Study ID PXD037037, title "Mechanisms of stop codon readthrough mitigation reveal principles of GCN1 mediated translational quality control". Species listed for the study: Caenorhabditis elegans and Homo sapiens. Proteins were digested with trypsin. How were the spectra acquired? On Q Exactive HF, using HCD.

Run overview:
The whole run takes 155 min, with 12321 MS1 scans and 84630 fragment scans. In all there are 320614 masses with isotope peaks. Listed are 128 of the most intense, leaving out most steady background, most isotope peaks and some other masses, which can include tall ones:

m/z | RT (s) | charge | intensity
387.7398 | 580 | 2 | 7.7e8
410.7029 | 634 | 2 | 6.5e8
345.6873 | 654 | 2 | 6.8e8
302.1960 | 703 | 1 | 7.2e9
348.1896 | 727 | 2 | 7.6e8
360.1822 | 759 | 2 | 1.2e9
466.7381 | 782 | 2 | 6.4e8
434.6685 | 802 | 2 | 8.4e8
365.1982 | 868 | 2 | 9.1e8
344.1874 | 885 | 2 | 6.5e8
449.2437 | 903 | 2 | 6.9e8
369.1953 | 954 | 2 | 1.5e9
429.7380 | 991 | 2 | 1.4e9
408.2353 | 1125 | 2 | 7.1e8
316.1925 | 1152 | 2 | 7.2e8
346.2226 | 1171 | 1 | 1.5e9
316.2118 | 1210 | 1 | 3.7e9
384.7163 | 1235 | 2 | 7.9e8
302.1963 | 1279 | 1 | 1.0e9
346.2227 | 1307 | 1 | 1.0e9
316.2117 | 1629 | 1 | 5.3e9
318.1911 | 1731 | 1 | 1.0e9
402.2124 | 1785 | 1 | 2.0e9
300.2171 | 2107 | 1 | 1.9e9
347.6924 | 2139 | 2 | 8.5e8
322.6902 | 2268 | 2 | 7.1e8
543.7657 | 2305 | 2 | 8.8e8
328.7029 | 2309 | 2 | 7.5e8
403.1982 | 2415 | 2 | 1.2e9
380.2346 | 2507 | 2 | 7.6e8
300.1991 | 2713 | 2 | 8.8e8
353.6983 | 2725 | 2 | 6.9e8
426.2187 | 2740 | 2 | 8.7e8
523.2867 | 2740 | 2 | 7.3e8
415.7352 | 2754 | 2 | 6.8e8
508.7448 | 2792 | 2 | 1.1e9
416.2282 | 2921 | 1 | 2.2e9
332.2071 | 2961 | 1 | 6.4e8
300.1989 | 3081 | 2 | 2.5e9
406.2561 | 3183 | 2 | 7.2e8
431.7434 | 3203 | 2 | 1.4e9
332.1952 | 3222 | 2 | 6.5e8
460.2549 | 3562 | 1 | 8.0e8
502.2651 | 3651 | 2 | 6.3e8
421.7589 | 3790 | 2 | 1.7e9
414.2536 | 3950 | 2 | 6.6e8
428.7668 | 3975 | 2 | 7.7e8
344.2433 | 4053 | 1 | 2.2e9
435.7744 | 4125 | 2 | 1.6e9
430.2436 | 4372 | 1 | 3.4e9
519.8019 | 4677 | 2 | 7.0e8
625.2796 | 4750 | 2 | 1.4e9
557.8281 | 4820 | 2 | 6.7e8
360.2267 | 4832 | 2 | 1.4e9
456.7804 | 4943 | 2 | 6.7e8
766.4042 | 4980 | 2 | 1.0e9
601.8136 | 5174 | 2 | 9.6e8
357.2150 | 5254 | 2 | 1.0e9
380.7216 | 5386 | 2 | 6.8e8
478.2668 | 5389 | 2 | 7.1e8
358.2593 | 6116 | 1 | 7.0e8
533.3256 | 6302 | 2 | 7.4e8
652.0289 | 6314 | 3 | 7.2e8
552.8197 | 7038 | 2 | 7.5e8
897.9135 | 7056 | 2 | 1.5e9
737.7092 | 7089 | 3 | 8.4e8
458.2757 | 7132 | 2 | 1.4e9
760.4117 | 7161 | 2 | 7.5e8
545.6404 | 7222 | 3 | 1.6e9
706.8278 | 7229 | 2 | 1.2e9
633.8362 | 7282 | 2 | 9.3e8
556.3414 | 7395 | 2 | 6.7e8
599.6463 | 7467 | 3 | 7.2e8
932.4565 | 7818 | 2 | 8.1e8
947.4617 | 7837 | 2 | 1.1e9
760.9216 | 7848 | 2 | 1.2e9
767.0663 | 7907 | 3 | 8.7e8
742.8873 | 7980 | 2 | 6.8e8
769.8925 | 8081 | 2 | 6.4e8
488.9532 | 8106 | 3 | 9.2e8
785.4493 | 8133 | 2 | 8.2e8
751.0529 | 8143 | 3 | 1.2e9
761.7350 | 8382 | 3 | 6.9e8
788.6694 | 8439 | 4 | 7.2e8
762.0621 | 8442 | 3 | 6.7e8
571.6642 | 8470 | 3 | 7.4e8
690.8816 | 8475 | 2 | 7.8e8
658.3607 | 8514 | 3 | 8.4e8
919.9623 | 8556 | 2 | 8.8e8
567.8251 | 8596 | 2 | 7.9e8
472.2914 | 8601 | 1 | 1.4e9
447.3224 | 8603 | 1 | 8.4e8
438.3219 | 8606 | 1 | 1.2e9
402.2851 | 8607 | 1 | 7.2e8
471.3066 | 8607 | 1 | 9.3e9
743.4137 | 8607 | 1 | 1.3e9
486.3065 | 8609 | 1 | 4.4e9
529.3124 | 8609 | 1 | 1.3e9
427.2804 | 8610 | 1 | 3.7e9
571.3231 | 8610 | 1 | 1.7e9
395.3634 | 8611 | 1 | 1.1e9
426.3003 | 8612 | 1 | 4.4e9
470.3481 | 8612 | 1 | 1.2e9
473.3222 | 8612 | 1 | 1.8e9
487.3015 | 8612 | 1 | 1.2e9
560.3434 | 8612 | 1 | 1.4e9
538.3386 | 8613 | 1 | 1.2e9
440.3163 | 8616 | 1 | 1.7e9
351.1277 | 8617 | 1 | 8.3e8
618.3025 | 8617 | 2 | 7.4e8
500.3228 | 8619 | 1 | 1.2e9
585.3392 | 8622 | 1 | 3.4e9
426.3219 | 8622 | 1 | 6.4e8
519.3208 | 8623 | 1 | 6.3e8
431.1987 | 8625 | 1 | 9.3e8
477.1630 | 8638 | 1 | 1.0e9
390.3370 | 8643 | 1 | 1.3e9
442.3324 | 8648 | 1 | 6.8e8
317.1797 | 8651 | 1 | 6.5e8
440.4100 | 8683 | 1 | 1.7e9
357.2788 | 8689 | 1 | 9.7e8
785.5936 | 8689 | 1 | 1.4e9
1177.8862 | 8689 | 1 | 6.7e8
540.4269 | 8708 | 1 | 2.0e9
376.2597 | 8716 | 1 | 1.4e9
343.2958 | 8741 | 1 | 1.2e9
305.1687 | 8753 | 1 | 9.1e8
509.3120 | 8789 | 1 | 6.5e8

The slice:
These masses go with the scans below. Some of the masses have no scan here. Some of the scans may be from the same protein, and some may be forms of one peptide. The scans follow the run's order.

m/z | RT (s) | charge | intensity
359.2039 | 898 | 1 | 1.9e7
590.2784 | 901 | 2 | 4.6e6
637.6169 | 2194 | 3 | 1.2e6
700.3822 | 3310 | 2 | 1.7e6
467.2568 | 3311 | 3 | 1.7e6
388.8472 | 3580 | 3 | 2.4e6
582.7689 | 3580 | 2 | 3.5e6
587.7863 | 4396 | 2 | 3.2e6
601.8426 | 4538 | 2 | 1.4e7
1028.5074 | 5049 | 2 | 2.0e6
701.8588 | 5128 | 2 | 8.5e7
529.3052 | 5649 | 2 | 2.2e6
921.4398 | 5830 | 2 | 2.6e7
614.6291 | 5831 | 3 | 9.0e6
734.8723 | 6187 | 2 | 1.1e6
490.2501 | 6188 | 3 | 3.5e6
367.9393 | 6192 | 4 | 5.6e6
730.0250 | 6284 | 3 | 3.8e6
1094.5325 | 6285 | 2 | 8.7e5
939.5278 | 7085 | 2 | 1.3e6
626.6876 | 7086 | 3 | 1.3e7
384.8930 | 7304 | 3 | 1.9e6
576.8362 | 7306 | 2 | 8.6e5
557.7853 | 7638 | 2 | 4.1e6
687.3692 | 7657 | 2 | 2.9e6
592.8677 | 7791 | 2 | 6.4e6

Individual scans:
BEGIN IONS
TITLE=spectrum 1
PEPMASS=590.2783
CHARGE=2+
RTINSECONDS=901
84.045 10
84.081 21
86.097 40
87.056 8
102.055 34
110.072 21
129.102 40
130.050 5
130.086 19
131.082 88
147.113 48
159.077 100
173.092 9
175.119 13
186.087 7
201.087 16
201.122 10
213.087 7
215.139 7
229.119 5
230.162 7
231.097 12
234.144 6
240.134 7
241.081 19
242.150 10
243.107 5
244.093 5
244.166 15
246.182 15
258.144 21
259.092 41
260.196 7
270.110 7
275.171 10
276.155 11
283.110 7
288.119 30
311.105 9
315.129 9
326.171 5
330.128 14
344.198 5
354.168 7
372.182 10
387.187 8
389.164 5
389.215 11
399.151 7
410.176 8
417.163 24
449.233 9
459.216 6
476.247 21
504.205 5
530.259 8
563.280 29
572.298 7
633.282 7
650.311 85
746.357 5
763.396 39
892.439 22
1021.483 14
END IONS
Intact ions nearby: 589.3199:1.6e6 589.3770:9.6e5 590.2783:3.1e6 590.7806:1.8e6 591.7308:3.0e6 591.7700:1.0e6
Rank 1: SAEELSSSNQK, secure, 99%
Interpreted peaks:
84.045 → immonium E-H2O
84.081 → immonium K-NH3
86.097 → immonium L/I
87.056 → immonium N
102.055 → immonium E
129.102 → y1-H2O+
130.086 → y1-NH3+
131.082 → a2+
147.113 → y1+
159.077 → b2+
173.092 → internal AE-CO
201.087 → internal AE
201.122 → internal LS
231.097 → internal EE-CO
241.081 → internal EE-H2O
243.107 → internal NQ
258.144 → y2-NH3+
259.092 → internal EE
270.110 → b3-H2O+
275.171 → y2+
288.119 → b3+
330.128 → internal AEE
389.215 → y3+
399.151 → b4-H2O+
417.163 → b4+
459.216 → y4-NH3+
476.247 → y4+
563.280 → y5+
633.282 → y6-NH3+
650.311 → y6+
763.396 → y7+
892.439 → y8+
1021.483 → y9+

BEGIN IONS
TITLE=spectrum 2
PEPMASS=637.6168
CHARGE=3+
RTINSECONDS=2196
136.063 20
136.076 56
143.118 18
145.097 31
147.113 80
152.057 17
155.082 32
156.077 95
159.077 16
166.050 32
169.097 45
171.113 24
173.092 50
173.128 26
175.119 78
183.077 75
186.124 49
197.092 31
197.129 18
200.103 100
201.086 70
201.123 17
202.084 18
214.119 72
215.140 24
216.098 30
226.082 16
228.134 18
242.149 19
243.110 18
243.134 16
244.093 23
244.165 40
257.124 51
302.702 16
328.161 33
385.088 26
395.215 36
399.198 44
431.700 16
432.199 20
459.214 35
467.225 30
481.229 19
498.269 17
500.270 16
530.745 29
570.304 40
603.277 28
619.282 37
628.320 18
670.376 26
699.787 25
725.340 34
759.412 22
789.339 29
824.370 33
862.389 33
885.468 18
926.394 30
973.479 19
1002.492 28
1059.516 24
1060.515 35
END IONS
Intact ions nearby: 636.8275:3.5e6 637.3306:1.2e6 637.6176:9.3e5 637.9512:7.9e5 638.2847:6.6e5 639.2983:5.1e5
Rank 1: AQAEIEDEVHQSDHM(+15.99)R, probable, 90%
Interpreted peaks:
175.119 → y1+
183.077 → b2-NH3+
200.103 → b2+
395.215 → y3-CH4SO+
459.214 → y3+
699.787 → y11++
789.339 → y6+
862.389 → y7-CH4SO+
926.394 → y7+

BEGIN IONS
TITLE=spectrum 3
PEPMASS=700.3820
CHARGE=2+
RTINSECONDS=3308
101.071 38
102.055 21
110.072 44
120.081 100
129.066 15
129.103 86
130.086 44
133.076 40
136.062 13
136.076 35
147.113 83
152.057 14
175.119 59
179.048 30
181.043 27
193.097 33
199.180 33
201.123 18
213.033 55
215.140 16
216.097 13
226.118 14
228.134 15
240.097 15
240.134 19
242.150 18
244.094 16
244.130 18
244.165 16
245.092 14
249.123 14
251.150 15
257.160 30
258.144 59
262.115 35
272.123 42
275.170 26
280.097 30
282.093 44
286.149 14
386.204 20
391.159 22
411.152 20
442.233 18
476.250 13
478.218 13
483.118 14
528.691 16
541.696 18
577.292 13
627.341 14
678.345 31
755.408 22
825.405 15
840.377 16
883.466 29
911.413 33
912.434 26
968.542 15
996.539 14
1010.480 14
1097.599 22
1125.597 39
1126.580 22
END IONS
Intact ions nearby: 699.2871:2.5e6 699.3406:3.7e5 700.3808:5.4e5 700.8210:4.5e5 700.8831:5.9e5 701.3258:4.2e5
Rank 1: LDREIQQLEQK, secure, 99%
Interpreted peaks:
101.071 → immonium Q
102.055 → immonium E
129.103 → y1-H2O+
130.086 → y1-NH3+
147.113 → y1+
201.123 → a2+
257.160 → y2-H2O+
258.144 → y2-NH3+
275.170 → y2+
386.204 → y3-H2O+
442.233 → b7++
627.341 → b5+
755.408 → b6+
883.466 → b7+
996.539 → b8+
1097.599 → a9+
1125.597 → b9+

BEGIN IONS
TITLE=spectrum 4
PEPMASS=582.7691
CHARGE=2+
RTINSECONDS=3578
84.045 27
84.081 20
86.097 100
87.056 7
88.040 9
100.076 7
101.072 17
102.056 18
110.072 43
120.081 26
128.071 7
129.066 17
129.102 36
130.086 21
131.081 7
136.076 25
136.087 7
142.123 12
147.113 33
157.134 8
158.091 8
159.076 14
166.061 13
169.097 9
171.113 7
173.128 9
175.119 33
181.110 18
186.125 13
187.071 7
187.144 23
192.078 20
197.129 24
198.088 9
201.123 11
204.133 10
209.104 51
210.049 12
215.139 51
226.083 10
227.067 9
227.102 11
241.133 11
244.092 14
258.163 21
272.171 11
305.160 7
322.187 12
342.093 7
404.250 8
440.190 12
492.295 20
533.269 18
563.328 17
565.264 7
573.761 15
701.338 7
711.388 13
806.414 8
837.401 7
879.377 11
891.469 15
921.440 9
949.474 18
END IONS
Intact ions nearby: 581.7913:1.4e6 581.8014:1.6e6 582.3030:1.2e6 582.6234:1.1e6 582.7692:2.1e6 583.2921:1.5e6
Rank 1: QDDNEAGIFR, secure, 99%
Interpreted peaks:
84.045 → immonium E-H2O
86.097 → immonium L/I
87.056 → immonium N
88.040 → immonium D
101.072 → a1+
102.056 → immonium E
120.081 → immonium F
158.091 → y1-NH3+
175.119 → y1+
226.083 → b2-H2O+
227.067 → b2-NH3+
244.092 → b2+
305.160 → y2-NH3+
322.187 → y2+
342.093 → b3-NH3+
492.295 → y4+
563.328 → y5+
573.761 → precursor-H2O++
806.414 → y7+
921.440 → y8+

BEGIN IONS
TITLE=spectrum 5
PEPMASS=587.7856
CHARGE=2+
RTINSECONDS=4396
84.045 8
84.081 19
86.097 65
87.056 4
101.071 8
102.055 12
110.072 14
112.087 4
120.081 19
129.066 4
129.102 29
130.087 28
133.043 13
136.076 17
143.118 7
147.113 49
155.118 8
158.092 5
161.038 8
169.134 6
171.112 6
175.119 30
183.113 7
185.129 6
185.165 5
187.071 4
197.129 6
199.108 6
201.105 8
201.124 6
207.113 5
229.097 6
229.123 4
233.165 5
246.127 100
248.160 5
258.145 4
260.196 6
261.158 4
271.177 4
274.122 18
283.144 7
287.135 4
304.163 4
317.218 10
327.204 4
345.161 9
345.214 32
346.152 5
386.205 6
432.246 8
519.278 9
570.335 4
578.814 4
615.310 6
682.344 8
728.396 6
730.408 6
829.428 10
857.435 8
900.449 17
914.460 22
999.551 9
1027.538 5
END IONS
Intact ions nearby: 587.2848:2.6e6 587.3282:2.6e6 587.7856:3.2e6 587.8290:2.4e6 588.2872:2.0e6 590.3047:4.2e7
Rank 1: C(+57.02)IAFYSSPTK at M+1, secure, 99%
Interpreted peaks:
84.081 → immonium K-NH3
86.097 → immonium L/I
120.081 → immonium F
129.102 → y1-H2O+
130.087 → y1-NH3+
133.043 → a1+
136.076 → immonium Y
147.113 → y1+
171.112 → internal PT-CO
185.129 → internal IA
199.108 → internal PT
246.127 → a2+
248.160 → y2+
274.122 → b2+
327.204 → y3-H2O+
345.161 → b3+
345.214 → y3+
432.246 → y4+
519.278 → y5+
682.344 → y6+
900.449 → y8+

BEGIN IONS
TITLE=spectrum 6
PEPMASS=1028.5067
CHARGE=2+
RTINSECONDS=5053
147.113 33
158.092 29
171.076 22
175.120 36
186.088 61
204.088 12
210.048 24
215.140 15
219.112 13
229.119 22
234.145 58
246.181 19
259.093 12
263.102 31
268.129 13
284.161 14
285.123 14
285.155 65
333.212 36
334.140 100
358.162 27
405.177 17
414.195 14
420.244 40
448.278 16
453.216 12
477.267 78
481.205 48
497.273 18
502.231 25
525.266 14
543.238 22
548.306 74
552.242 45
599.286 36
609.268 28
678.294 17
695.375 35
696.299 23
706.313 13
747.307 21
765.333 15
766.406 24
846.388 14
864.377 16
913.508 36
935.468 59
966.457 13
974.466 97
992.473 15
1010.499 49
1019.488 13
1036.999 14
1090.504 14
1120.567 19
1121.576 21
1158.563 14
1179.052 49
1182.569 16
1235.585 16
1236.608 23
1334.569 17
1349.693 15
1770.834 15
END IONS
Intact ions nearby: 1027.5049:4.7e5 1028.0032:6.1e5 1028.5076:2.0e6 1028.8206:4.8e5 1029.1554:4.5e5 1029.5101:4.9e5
Rank 1: NAVEEYLDGKPTSSDTISK at M+2, secure, 99%
Interpreted peaks:
147.113 → y1+
158.092 → a2+
186.088 → b2+
234.145 → y2+
268.129 → b3-NH3+
285.155 → b3+
358.162 → internal VEE
414.195 → b4+
448.278 → y4+
543.238 → b5+
706.313 → b6+
935.468 → y9+
1120.567 → y11+
1121.576 → y11+ isotope

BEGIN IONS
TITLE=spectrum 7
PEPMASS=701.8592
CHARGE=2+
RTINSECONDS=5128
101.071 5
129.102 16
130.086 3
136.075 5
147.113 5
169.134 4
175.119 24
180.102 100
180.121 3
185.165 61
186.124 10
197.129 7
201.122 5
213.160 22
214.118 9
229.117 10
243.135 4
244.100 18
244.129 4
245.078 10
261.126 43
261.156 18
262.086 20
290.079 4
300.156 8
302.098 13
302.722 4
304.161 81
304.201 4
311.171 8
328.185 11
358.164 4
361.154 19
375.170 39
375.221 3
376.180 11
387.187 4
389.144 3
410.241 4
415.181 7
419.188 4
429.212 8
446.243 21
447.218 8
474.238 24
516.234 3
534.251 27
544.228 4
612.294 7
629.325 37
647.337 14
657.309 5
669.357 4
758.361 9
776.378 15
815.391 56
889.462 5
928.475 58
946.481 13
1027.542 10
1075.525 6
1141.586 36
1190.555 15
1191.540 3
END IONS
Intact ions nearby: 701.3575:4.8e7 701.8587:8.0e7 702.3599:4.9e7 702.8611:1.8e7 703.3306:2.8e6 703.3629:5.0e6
Rank 1: VLDEGLEISADNK, secure, 99%
Interpreted peaks:
129.102 → y1-H2O+
130.086 → y1-NH3+
147.113 → y1+
185.165 → a2+
213.160 → b2+
244.129 → y2-NH3+
261.156 → y2+
300.156 → internal EGL
302.098 → internal DEG
328.185 → b3+
358.164 → internal LDE
376.180 → y3+
387.187 → internal ISAD
415.181 → internal LDEG
429.212 → y4-H2O+
447.218 → y4+
534.251 → y5+
629.325 → y6-H2O+
647.337 → y6+
758.361 → y7-H2O+
776.378 → y7+
889.462 → y8+
928.475 → y9-H2O+
946.481 → y9+
1075.525 → y10+
1190.555 → y11+
Probably co-isolated: IM(+15.99)NVIGEPIDER (2+), giving y1+ 175.119, b2+ 261.126, y2+ 304.161, b3+ 375.170, y3+ 419.188, b4+ 474.238, y7+ 815.391, y9+ 1027.542, y10+ 1141.586

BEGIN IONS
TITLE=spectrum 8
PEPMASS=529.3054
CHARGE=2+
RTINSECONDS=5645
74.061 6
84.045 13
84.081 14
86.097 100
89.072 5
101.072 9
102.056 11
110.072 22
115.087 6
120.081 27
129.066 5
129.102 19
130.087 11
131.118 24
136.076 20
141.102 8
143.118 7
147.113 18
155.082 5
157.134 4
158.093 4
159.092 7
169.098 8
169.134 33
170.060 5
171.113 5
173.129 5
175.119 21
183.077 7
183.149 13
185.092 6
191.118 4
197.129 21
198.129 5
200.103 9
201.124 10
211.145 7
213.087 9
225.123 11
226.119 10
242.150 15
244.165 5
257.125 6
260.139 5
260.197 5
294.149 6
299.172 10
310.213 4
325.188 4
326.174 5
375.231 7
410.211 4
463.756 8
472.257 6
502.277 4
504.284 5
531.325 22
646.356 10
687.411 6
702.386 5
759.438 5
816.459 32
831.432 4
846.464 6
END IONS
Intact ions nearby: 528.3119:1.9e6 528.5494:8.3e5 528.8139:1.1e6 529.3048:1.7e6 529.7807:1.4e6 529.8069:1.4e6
Rank 1: LQGLDGVSLR, secure, 99%
Interpreted peaks:
84.045 → immonium Q-NH3
86.097 → immonium L/I
101.072 → immonium Q
158.093 → y1-NH3+
175.119 → y1+
225.123 → b2-NH3+
242.150 → b2+
299.172 → b3+
463.756 → y9-H2O++
531.325 → y5+
646.356 → y6+
759.438 → y7+
816.459 → y8+

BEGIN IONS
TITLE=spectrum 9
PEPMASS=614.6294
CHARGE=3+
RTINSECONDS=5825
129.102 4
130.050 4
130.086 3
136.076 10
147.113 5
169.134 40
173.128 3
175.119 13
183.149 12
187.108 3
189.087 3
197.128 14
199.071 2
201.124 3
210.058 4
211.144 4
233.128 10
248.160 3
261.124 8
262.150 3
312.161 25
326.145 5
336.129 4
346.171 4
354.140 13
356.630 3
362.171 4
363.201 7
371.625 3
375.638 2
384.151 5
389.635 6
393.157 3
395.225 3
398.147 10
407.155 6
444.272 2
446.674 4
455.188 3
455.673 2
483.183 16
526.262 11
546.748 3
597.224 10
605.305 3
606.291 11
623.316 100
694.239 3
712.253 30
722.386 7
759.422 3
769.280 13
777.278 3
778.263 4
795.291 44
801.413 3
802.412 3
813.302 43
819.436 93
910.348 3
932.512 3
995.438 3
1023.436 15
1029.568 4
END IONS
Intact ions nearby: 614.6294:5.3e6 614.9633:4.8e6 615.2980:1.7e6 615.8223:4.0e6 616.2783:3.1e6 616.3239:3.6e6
Rank 1: (+42.01)-SSHENDTPLPVPYTSR, secure, 99%
Interpreted peaks:
130.050 → b1+
136.076 → immonium Y
169.134 → internal PV-CO
175.119 → y1+
183.149 → internal PL-CO
189.087 → a2+
197.128 → internal PV
199.071 → b2-H2O+
211.144 → internal PL
233.128 → internal PY-CO
261.124 → internal PY
262.150 → y2+
312.161 → y5++
326.145 → a3+
336.129 → b3-H2O+
346.171 → y3-NH3+
354.140 → b3+
356.630 → b6++
362.171 → internal PYT
363.201 → y3+
398.147 → b7-H2O++
407.155 → b7++
446.674 → b8-H2O++
455.188 → a4+
483.183 → b4+
526.262 → y4+
597.224 → b5+
605.305 → y5-H2O+
606.291 → y5-NH3+
623.316 → y5+
694.239 → b6-H2O+
712.253 → b6+
722.386 → y6+
795.291 → b7-H2O+
802.412 → y7-NH3+
813.302 → b7+
819.436 → y7+
910.348 → b8+
932.512 → y8+
995.438 → a9+
1023.436 → b9+
1029.568 → y9+

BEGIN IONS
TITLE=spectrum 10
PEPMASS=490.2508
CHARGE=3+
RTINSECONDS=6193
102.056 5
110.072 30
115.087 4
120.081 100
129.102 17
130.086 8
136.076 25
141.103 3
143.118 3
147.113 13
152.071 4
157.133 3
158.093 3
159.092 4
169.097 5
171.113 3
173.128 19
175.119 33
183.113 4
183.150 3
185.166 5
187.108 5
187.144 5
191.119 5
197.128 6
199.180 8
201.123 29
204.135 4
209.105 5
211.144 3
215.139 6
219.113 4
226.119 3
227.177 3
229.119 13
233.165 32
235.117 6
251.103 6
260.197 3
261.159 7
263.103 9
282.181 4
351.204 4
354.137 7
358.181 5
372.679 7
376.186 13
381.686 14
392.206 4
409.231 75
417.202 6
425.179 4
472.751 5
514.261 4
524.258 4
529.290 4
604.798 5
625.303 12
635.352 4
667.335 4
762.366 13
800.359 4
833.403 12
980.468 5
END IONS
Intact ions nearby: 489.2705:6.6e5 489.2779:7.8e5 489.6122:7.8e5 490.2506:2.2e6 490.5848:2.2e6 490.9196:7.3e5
Rank 1: LFDLFAHTDPHR, secure, 99%
Interpreted peaks:
110.072 → immonium H
120.081 → immonium F
158.093 → y1-NH3+
175.119 → y1+
191.119 → internal FA-CO
201.123 → internal DL-CO
209.105 → internal AH
219.113 → internal FA
229.119 → internal DL
233.165 → a2+
235.117 → internal PH
261.159 → b2+
263.103 → internal FD
358.181 → b3-H2O+
372.679 → y6-H2O++
376.186 → b3+
381.686 → y6++
392.206 → y3-NH3+
409.231 → y3+
417.202 → y7++
425.179 → internal AHTD
524.258 → y4+
604.798 → y10++
625.303 → y5+
762.366 → y6+
833.403 → y7+
980.468 → y8+

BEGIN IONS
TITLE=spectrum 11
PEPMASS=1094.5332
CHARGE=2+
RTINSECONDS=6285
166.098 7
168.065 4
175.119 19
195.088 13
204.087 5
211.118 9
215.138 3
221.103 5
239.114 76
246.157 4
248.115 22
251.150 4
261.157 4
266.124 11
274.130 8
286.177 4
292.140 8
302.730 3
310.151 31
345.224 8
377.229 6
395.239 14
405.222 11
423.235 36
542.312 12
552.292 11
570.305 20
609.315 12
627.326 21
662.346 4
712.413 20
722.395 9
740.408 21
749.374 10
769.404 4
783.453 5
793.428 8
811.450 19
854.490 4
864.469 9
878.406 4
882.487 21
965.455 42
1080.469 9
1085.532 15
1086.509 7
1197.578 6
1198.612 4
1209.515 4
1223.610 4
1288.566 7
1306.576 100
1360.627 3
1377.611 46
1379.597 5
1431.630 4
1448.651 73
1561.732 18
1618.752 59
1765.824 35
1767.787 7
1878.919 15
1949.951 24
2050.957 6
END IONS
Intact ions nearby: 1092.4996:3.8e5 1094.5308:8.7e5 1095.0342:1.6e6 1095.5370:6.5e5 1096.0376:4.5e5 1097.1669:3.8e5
Rank 1: HTALFGIAAPEDSESSTEVAR, secure, 99%
Interpreted peaks:
175.119 → y1+
211.118 → a2+
221.103 → b2-H2O+
239.114 → b2+
246.157 → y2+
286.177 → internal TAL
292.140 → b3-H2O+
310.151 → b3+
345.224 → y3+
395.239 → a4+
405.222 → b4-H2O+
423.235 → b4+
542.312 → a5+
552.292 → b5-H2O+
570.305 → b5+
609.315 → b6-H2O+
627.326 → b6+
662.346 → y6+
712.413 → a7+
722.395 → b7-H2O+
740.408 → b7+
749.374 → y7+
783.453 → a8+
793.428 → b8-H2O+
811.450 → b8+
854.490 → a9+
864.469 → b9-H2O+
882.487 → b9+
965.455 → y9+
1080.469 → y10+
1085.532 → precursor-H2O++
1209.515 → y11+
1223.610 → b12+
1288.566 → y12-H2O+
1306.576 → y12+
1377.611 → y13+
1431.630 → y14-NH3+
1448.651 → y14+
1561.732 → y15+
1618.752 → y16+
1765.824 → y17+
1878.919 → y18+
1949.951 → y19+

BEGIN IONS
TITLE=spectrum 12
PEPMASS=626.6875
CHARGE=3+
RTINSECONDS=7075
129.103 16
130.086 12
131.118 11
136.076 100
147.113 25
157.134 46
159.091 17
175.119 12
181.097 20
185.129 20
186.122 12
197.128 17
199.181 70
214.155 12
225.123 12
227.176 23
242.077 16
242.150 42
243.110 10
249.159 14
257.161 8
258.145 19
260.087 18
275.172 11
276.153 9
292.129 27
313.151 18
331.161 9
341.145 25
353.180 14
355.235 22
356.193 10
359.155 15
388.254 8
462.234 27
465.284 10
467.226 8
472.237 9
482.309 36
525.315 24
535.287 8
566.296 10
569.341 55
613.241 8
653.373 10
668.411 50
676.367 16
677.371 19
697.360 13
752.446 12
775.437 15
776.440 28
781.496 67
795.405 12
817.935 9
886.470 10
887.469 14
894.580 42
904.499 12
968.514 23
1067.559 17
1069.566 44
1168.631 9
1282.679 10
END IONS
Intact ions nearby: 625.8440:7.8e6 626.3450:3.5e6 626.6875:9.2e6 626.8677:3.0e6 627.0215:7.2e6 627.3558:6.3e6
Rank 1: LLQLQNVTSEVQHIQK, secure, 99%
Interpreted peaks:
129.103 → y1-H2O+
130.086 → y1-NH3+
147.113 → y1+
199.181 → a2+
227.176 → b2+
257.161 → y2-H2O+
258.145 → y2-NH3+
275.172 → y2+
355.235 → b3+
356.193 → internal LQN
388.254 → y3+
525.315 → y4+
535.287 → y9++
653.373 → y5+
697.360 → y12-NH3++
752.446 → y6+
817.935 → y14-NH3++
968.514 → y8+
1069.566 → y9+
1168.631 → y10+
1282.679 → y11+
Probably co-isolated: GDSVILVSPPIR (2+), giving y1+ 175.119, b3+ 260.087, b4+ 359.155, b5+ 472.237, y4+ 482.309, y5+ 569.341, y6+ 668.411, y7+ 781.496, y8+ 894.580

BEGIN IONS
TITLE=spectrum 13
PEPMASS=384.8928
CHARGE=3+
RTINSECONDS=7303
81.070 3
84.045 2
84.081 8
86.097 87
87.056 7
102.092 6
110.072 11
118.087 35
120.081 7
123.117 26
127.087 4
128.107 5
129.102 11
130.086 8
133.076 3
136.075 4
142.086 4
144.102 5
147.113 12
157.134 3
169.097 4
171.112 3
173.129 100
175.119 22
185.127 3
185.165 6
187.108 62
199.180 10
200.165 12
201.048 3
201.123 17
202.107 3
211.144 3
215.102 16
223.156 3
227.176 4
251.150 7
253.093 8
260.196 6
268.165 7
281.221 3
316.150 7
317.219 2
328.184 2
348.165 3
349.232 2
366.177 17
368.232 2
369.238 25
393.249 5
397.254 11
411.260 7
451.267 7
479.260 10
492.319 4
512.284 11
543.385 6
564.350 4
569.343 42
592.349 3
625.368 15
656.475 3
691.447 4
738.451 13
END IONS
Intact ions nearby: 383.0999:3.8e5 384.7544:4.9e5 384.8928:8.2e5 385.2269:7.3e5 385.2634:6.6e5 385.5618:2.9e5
Rank 1: SLDVILDHLK, secure, 99%
Interpreted peaks:
84.081 → immonium K-NH3
86.097 → immonium L/I
110.072 → immonium H
129.102 → y1-H2O+
130.086 → y1-NH3+
147.113 → y1+
173.129 → a2+
201.123 → b2+
260.196 → y2+
316.150 → b3+
366.177 → internal LDH
397.254 → y3+
479.260 → internal ILDH
512.284 → y4+
625.368 → y5+
738.451 → y6+

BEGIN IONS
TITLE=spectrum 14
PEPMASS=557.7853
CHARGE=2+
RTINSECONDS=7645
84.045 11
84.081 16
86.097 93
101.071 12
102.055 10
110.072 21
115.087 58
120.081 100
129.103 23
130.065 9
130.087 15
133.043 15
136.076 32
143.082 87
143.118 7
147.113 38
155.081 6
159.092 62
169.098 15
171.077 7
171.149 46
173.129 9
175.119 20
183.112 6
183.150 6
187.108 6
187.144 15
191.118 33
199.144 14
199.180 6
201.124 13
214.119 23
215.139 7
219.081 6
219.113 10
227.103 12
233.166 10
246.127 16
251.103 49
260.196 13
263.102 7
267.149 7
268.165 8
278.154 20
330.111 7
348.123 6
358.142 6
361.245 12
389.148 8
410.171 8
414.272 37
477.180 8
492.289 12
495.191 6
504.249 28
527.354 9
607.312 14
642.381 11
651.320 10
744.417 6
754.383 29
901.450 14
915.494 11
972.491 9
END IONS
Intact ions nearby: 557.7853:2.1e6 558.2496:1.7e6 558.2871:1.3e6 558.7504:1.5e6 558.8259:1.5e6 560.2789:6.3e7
Rank 1: AAAFFDMTIK, secure, 99%
Interpreted peaks:
84.081 → immonium K-NH3
86.097 → immonium L/I
115.087 → a2+
120.081 → immonium F
129.103 → y1-H2O+
130.087 → y1-NH3+
143.082 → b2+
147.113 → y1+
187.144 → internal TI-CO
191.118 → internal AF-CO
214.119 → b3+
215.139 → internal TI
219.113 → internal AF
260.196 → y2+
263.102 → internal FD
330.111 → internal DMT-H2O
348.123 → internal DMT
361.245 → y3+
410.171 → internal FFD
492.289 → y4+
495.191 → internal FDMT
607.312 → y5+
754.383 → y6+
901.450 → y7+
972.491 → y8+

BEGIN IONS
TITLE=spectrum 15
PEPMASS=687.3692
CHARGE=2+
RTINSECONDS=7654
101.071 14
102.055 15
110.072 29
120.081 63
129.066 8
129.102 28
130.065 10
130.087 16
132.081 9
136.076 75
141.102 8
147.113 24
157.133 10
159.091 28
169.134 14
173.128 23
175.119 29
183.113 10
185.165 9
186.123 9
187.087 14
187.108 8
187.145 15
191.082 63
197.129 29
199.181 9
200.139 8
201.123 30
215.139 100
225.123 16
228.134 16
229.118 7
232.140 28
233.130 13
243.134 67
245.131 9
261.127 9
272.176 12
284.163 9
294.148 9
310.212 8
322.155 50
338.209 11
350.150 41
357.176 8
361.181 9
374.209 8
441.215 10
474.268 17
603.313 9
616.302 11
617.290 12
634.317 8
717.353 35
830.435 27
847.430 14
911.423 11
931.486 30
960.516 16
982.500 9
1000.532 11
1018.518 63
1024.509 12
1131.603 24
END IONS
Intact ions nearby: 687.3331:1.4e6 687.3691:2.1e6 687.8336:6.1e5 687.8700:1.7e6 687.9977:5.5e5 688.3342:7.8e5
Rank 1: ELLSTLNELEGR, secure, 99%
Interpreted peaks:
102.055 → a1+
175.119 → y1+
215.139 → a2+
225.123 → b2-H2O+
232.140 → y2+
243.134 → b2+
338.209 → b3-H2O+
357.176 → internal LNE
361.181 → y3+
474.268 → y4+
603.313 → y5+
717.353 → y6+
830.435 → y7+
931.486 → y8+
1018.518 → y9+
1131.603 → y10+

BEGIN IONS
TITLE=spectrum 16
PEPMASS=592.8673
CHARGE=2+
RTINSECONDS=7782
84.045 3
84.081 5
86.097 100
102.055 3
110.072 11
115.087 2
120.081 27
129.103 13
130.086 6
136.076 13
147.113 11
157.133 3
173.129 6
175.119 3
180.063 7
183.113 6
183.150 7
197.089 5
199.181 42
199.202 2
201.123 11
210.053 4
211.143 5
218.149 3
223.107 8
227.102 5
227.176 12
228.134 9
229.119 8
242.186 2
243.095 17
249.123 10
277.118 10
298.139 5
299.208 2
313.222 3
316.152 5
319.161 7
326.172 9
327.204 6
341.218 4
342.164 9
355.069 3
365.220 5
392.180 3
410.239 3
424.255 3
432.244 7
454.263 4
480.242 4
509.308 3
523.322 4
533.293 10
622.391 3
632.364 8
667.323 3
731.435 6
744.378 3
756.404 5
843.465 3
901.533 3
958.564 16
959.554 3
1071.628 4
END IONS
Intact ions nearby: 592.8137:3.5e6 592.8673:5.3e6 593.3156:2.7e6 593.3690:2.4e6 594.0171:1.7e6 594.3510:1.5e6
Rank 1: ILGGLVVTIGDK, secure, 99%
Interpreted peaks:
84.081 → immonium K-NH3
86.097 → immonium L/I
129.103 → y1-H2O+
130.086 → y1-NH3+
147.113 → y1+
173.129 → internal VT-CO
183.113 → internal VT-H2O
199.181 → a2+
201.123 → internal VT
227.176 → b2+
228.134 → internal LGG
313.222 → a4+
319.161 → y3+
327.204 → internal GGLV
341.218 → b4+
432.244 → y4+
533.293 → y5+
632.364 → y6+
731.435 → y7+
901.533 → y9+
958.564 → y10+
1071.628 → y11+

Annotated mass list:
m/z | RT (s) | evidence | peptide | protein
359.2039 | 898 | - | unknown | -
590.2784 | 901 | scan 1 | SAEELSSSNQK | atp-3
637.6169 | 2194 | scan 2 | AQAEIEDEVHQSDHM(+15.99)R | spl-3
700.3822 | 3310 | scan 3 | LDREIQQLEQK | chmp-7
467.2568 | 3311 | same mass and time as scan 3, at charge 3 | LDREIQQLEQK | chmp-7
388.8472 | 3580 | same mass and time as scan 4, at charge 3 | QDDNEAGIFR | B0310.1
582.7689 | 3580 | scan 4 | QDDNEAGIFR | B0310.1
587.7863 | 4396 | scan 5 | C(+57.02)IAFYSSPTK at M+1 | clec-196
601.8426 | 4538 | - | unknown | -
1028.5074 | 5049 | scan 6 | NAVEEYLDGKPTSSDTISK at M+2 | thoc-5
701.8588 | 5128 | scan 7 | VLDEGLEISADNK | lec-4
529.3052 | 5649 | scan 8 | LQGLDGVSLR | spl-3
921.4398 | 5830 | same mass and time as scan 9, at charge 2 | (+42.01)-SSHENDTPLPVPYTSR | lec-4
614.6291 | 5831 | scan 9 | (+42.01)-SSHENDTPLPVPYTSR | lec-4
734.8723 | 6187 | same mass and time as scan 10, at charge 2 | LFDLFAHTDPHR | spl-3
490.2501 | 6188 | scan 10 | LFDLFAHTDPHR | spl-3
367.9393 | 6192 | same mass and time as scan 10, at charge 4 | LFDLFAHTDPHR | spl-3
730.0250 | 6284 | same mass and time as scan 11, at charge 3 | HTALFGIAAPEDSESSTEVAR | thoc-5
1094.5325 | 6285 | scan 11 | HTALFGIAAPEDSESSTEVAR | thoc-5
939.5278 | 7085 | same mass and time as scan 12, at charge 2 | LLQLQNVTSEVQHIQK | thoc-5
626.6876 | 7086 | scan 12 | LLQLQNVTSEVQHIQK | thoc-5
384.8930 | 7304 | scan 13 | SLDVILDHLK | chmp-7
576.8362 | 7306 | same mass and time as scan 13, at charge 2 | SLDVILDHLK | chmp-7
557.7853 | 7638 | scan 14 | AAAFFDMTIK | spl-3
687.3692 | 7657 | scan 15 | ELLSTLNELEGR | thoc-5
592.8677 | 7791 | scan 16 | ILGGLVVTIGDK | atp-3

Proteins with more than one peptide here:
- Scans 1 and 16: 2 peptides of Oligomycin sensitivity conferral protein (atp-3, Q7JNG1). These scans cover residues 160-170 and 196-207 of its 228 residues.
- Scans 2, 8, 10 and 14: 4 peptides of sphinganine-1-phosphate aldolase (spl-3, Q966E7). These scans cover residues 93-108, 158-169, 243-252 and 429-438 of its 606 residues.
- Scans 3 and 13: 2 peptides of Charged multivesicular body protein 7 (chmp-7, Q22718). These scans cover residues 73-82 and 228-238 of its 411 residues.
- Scans 6, 11, 12 and 15: 4 peptides of THO complex subunit 5 (thoc-5, C2BR94). These scans cover residues 73-91, 124-139, 195-206 and 546-566 of its 599 residues.
- Scans 7 and 9: 2 peptides of Galectin (lec-4, Q18625). These scans cover residues 2-17 and 103-115 of its 283 residues.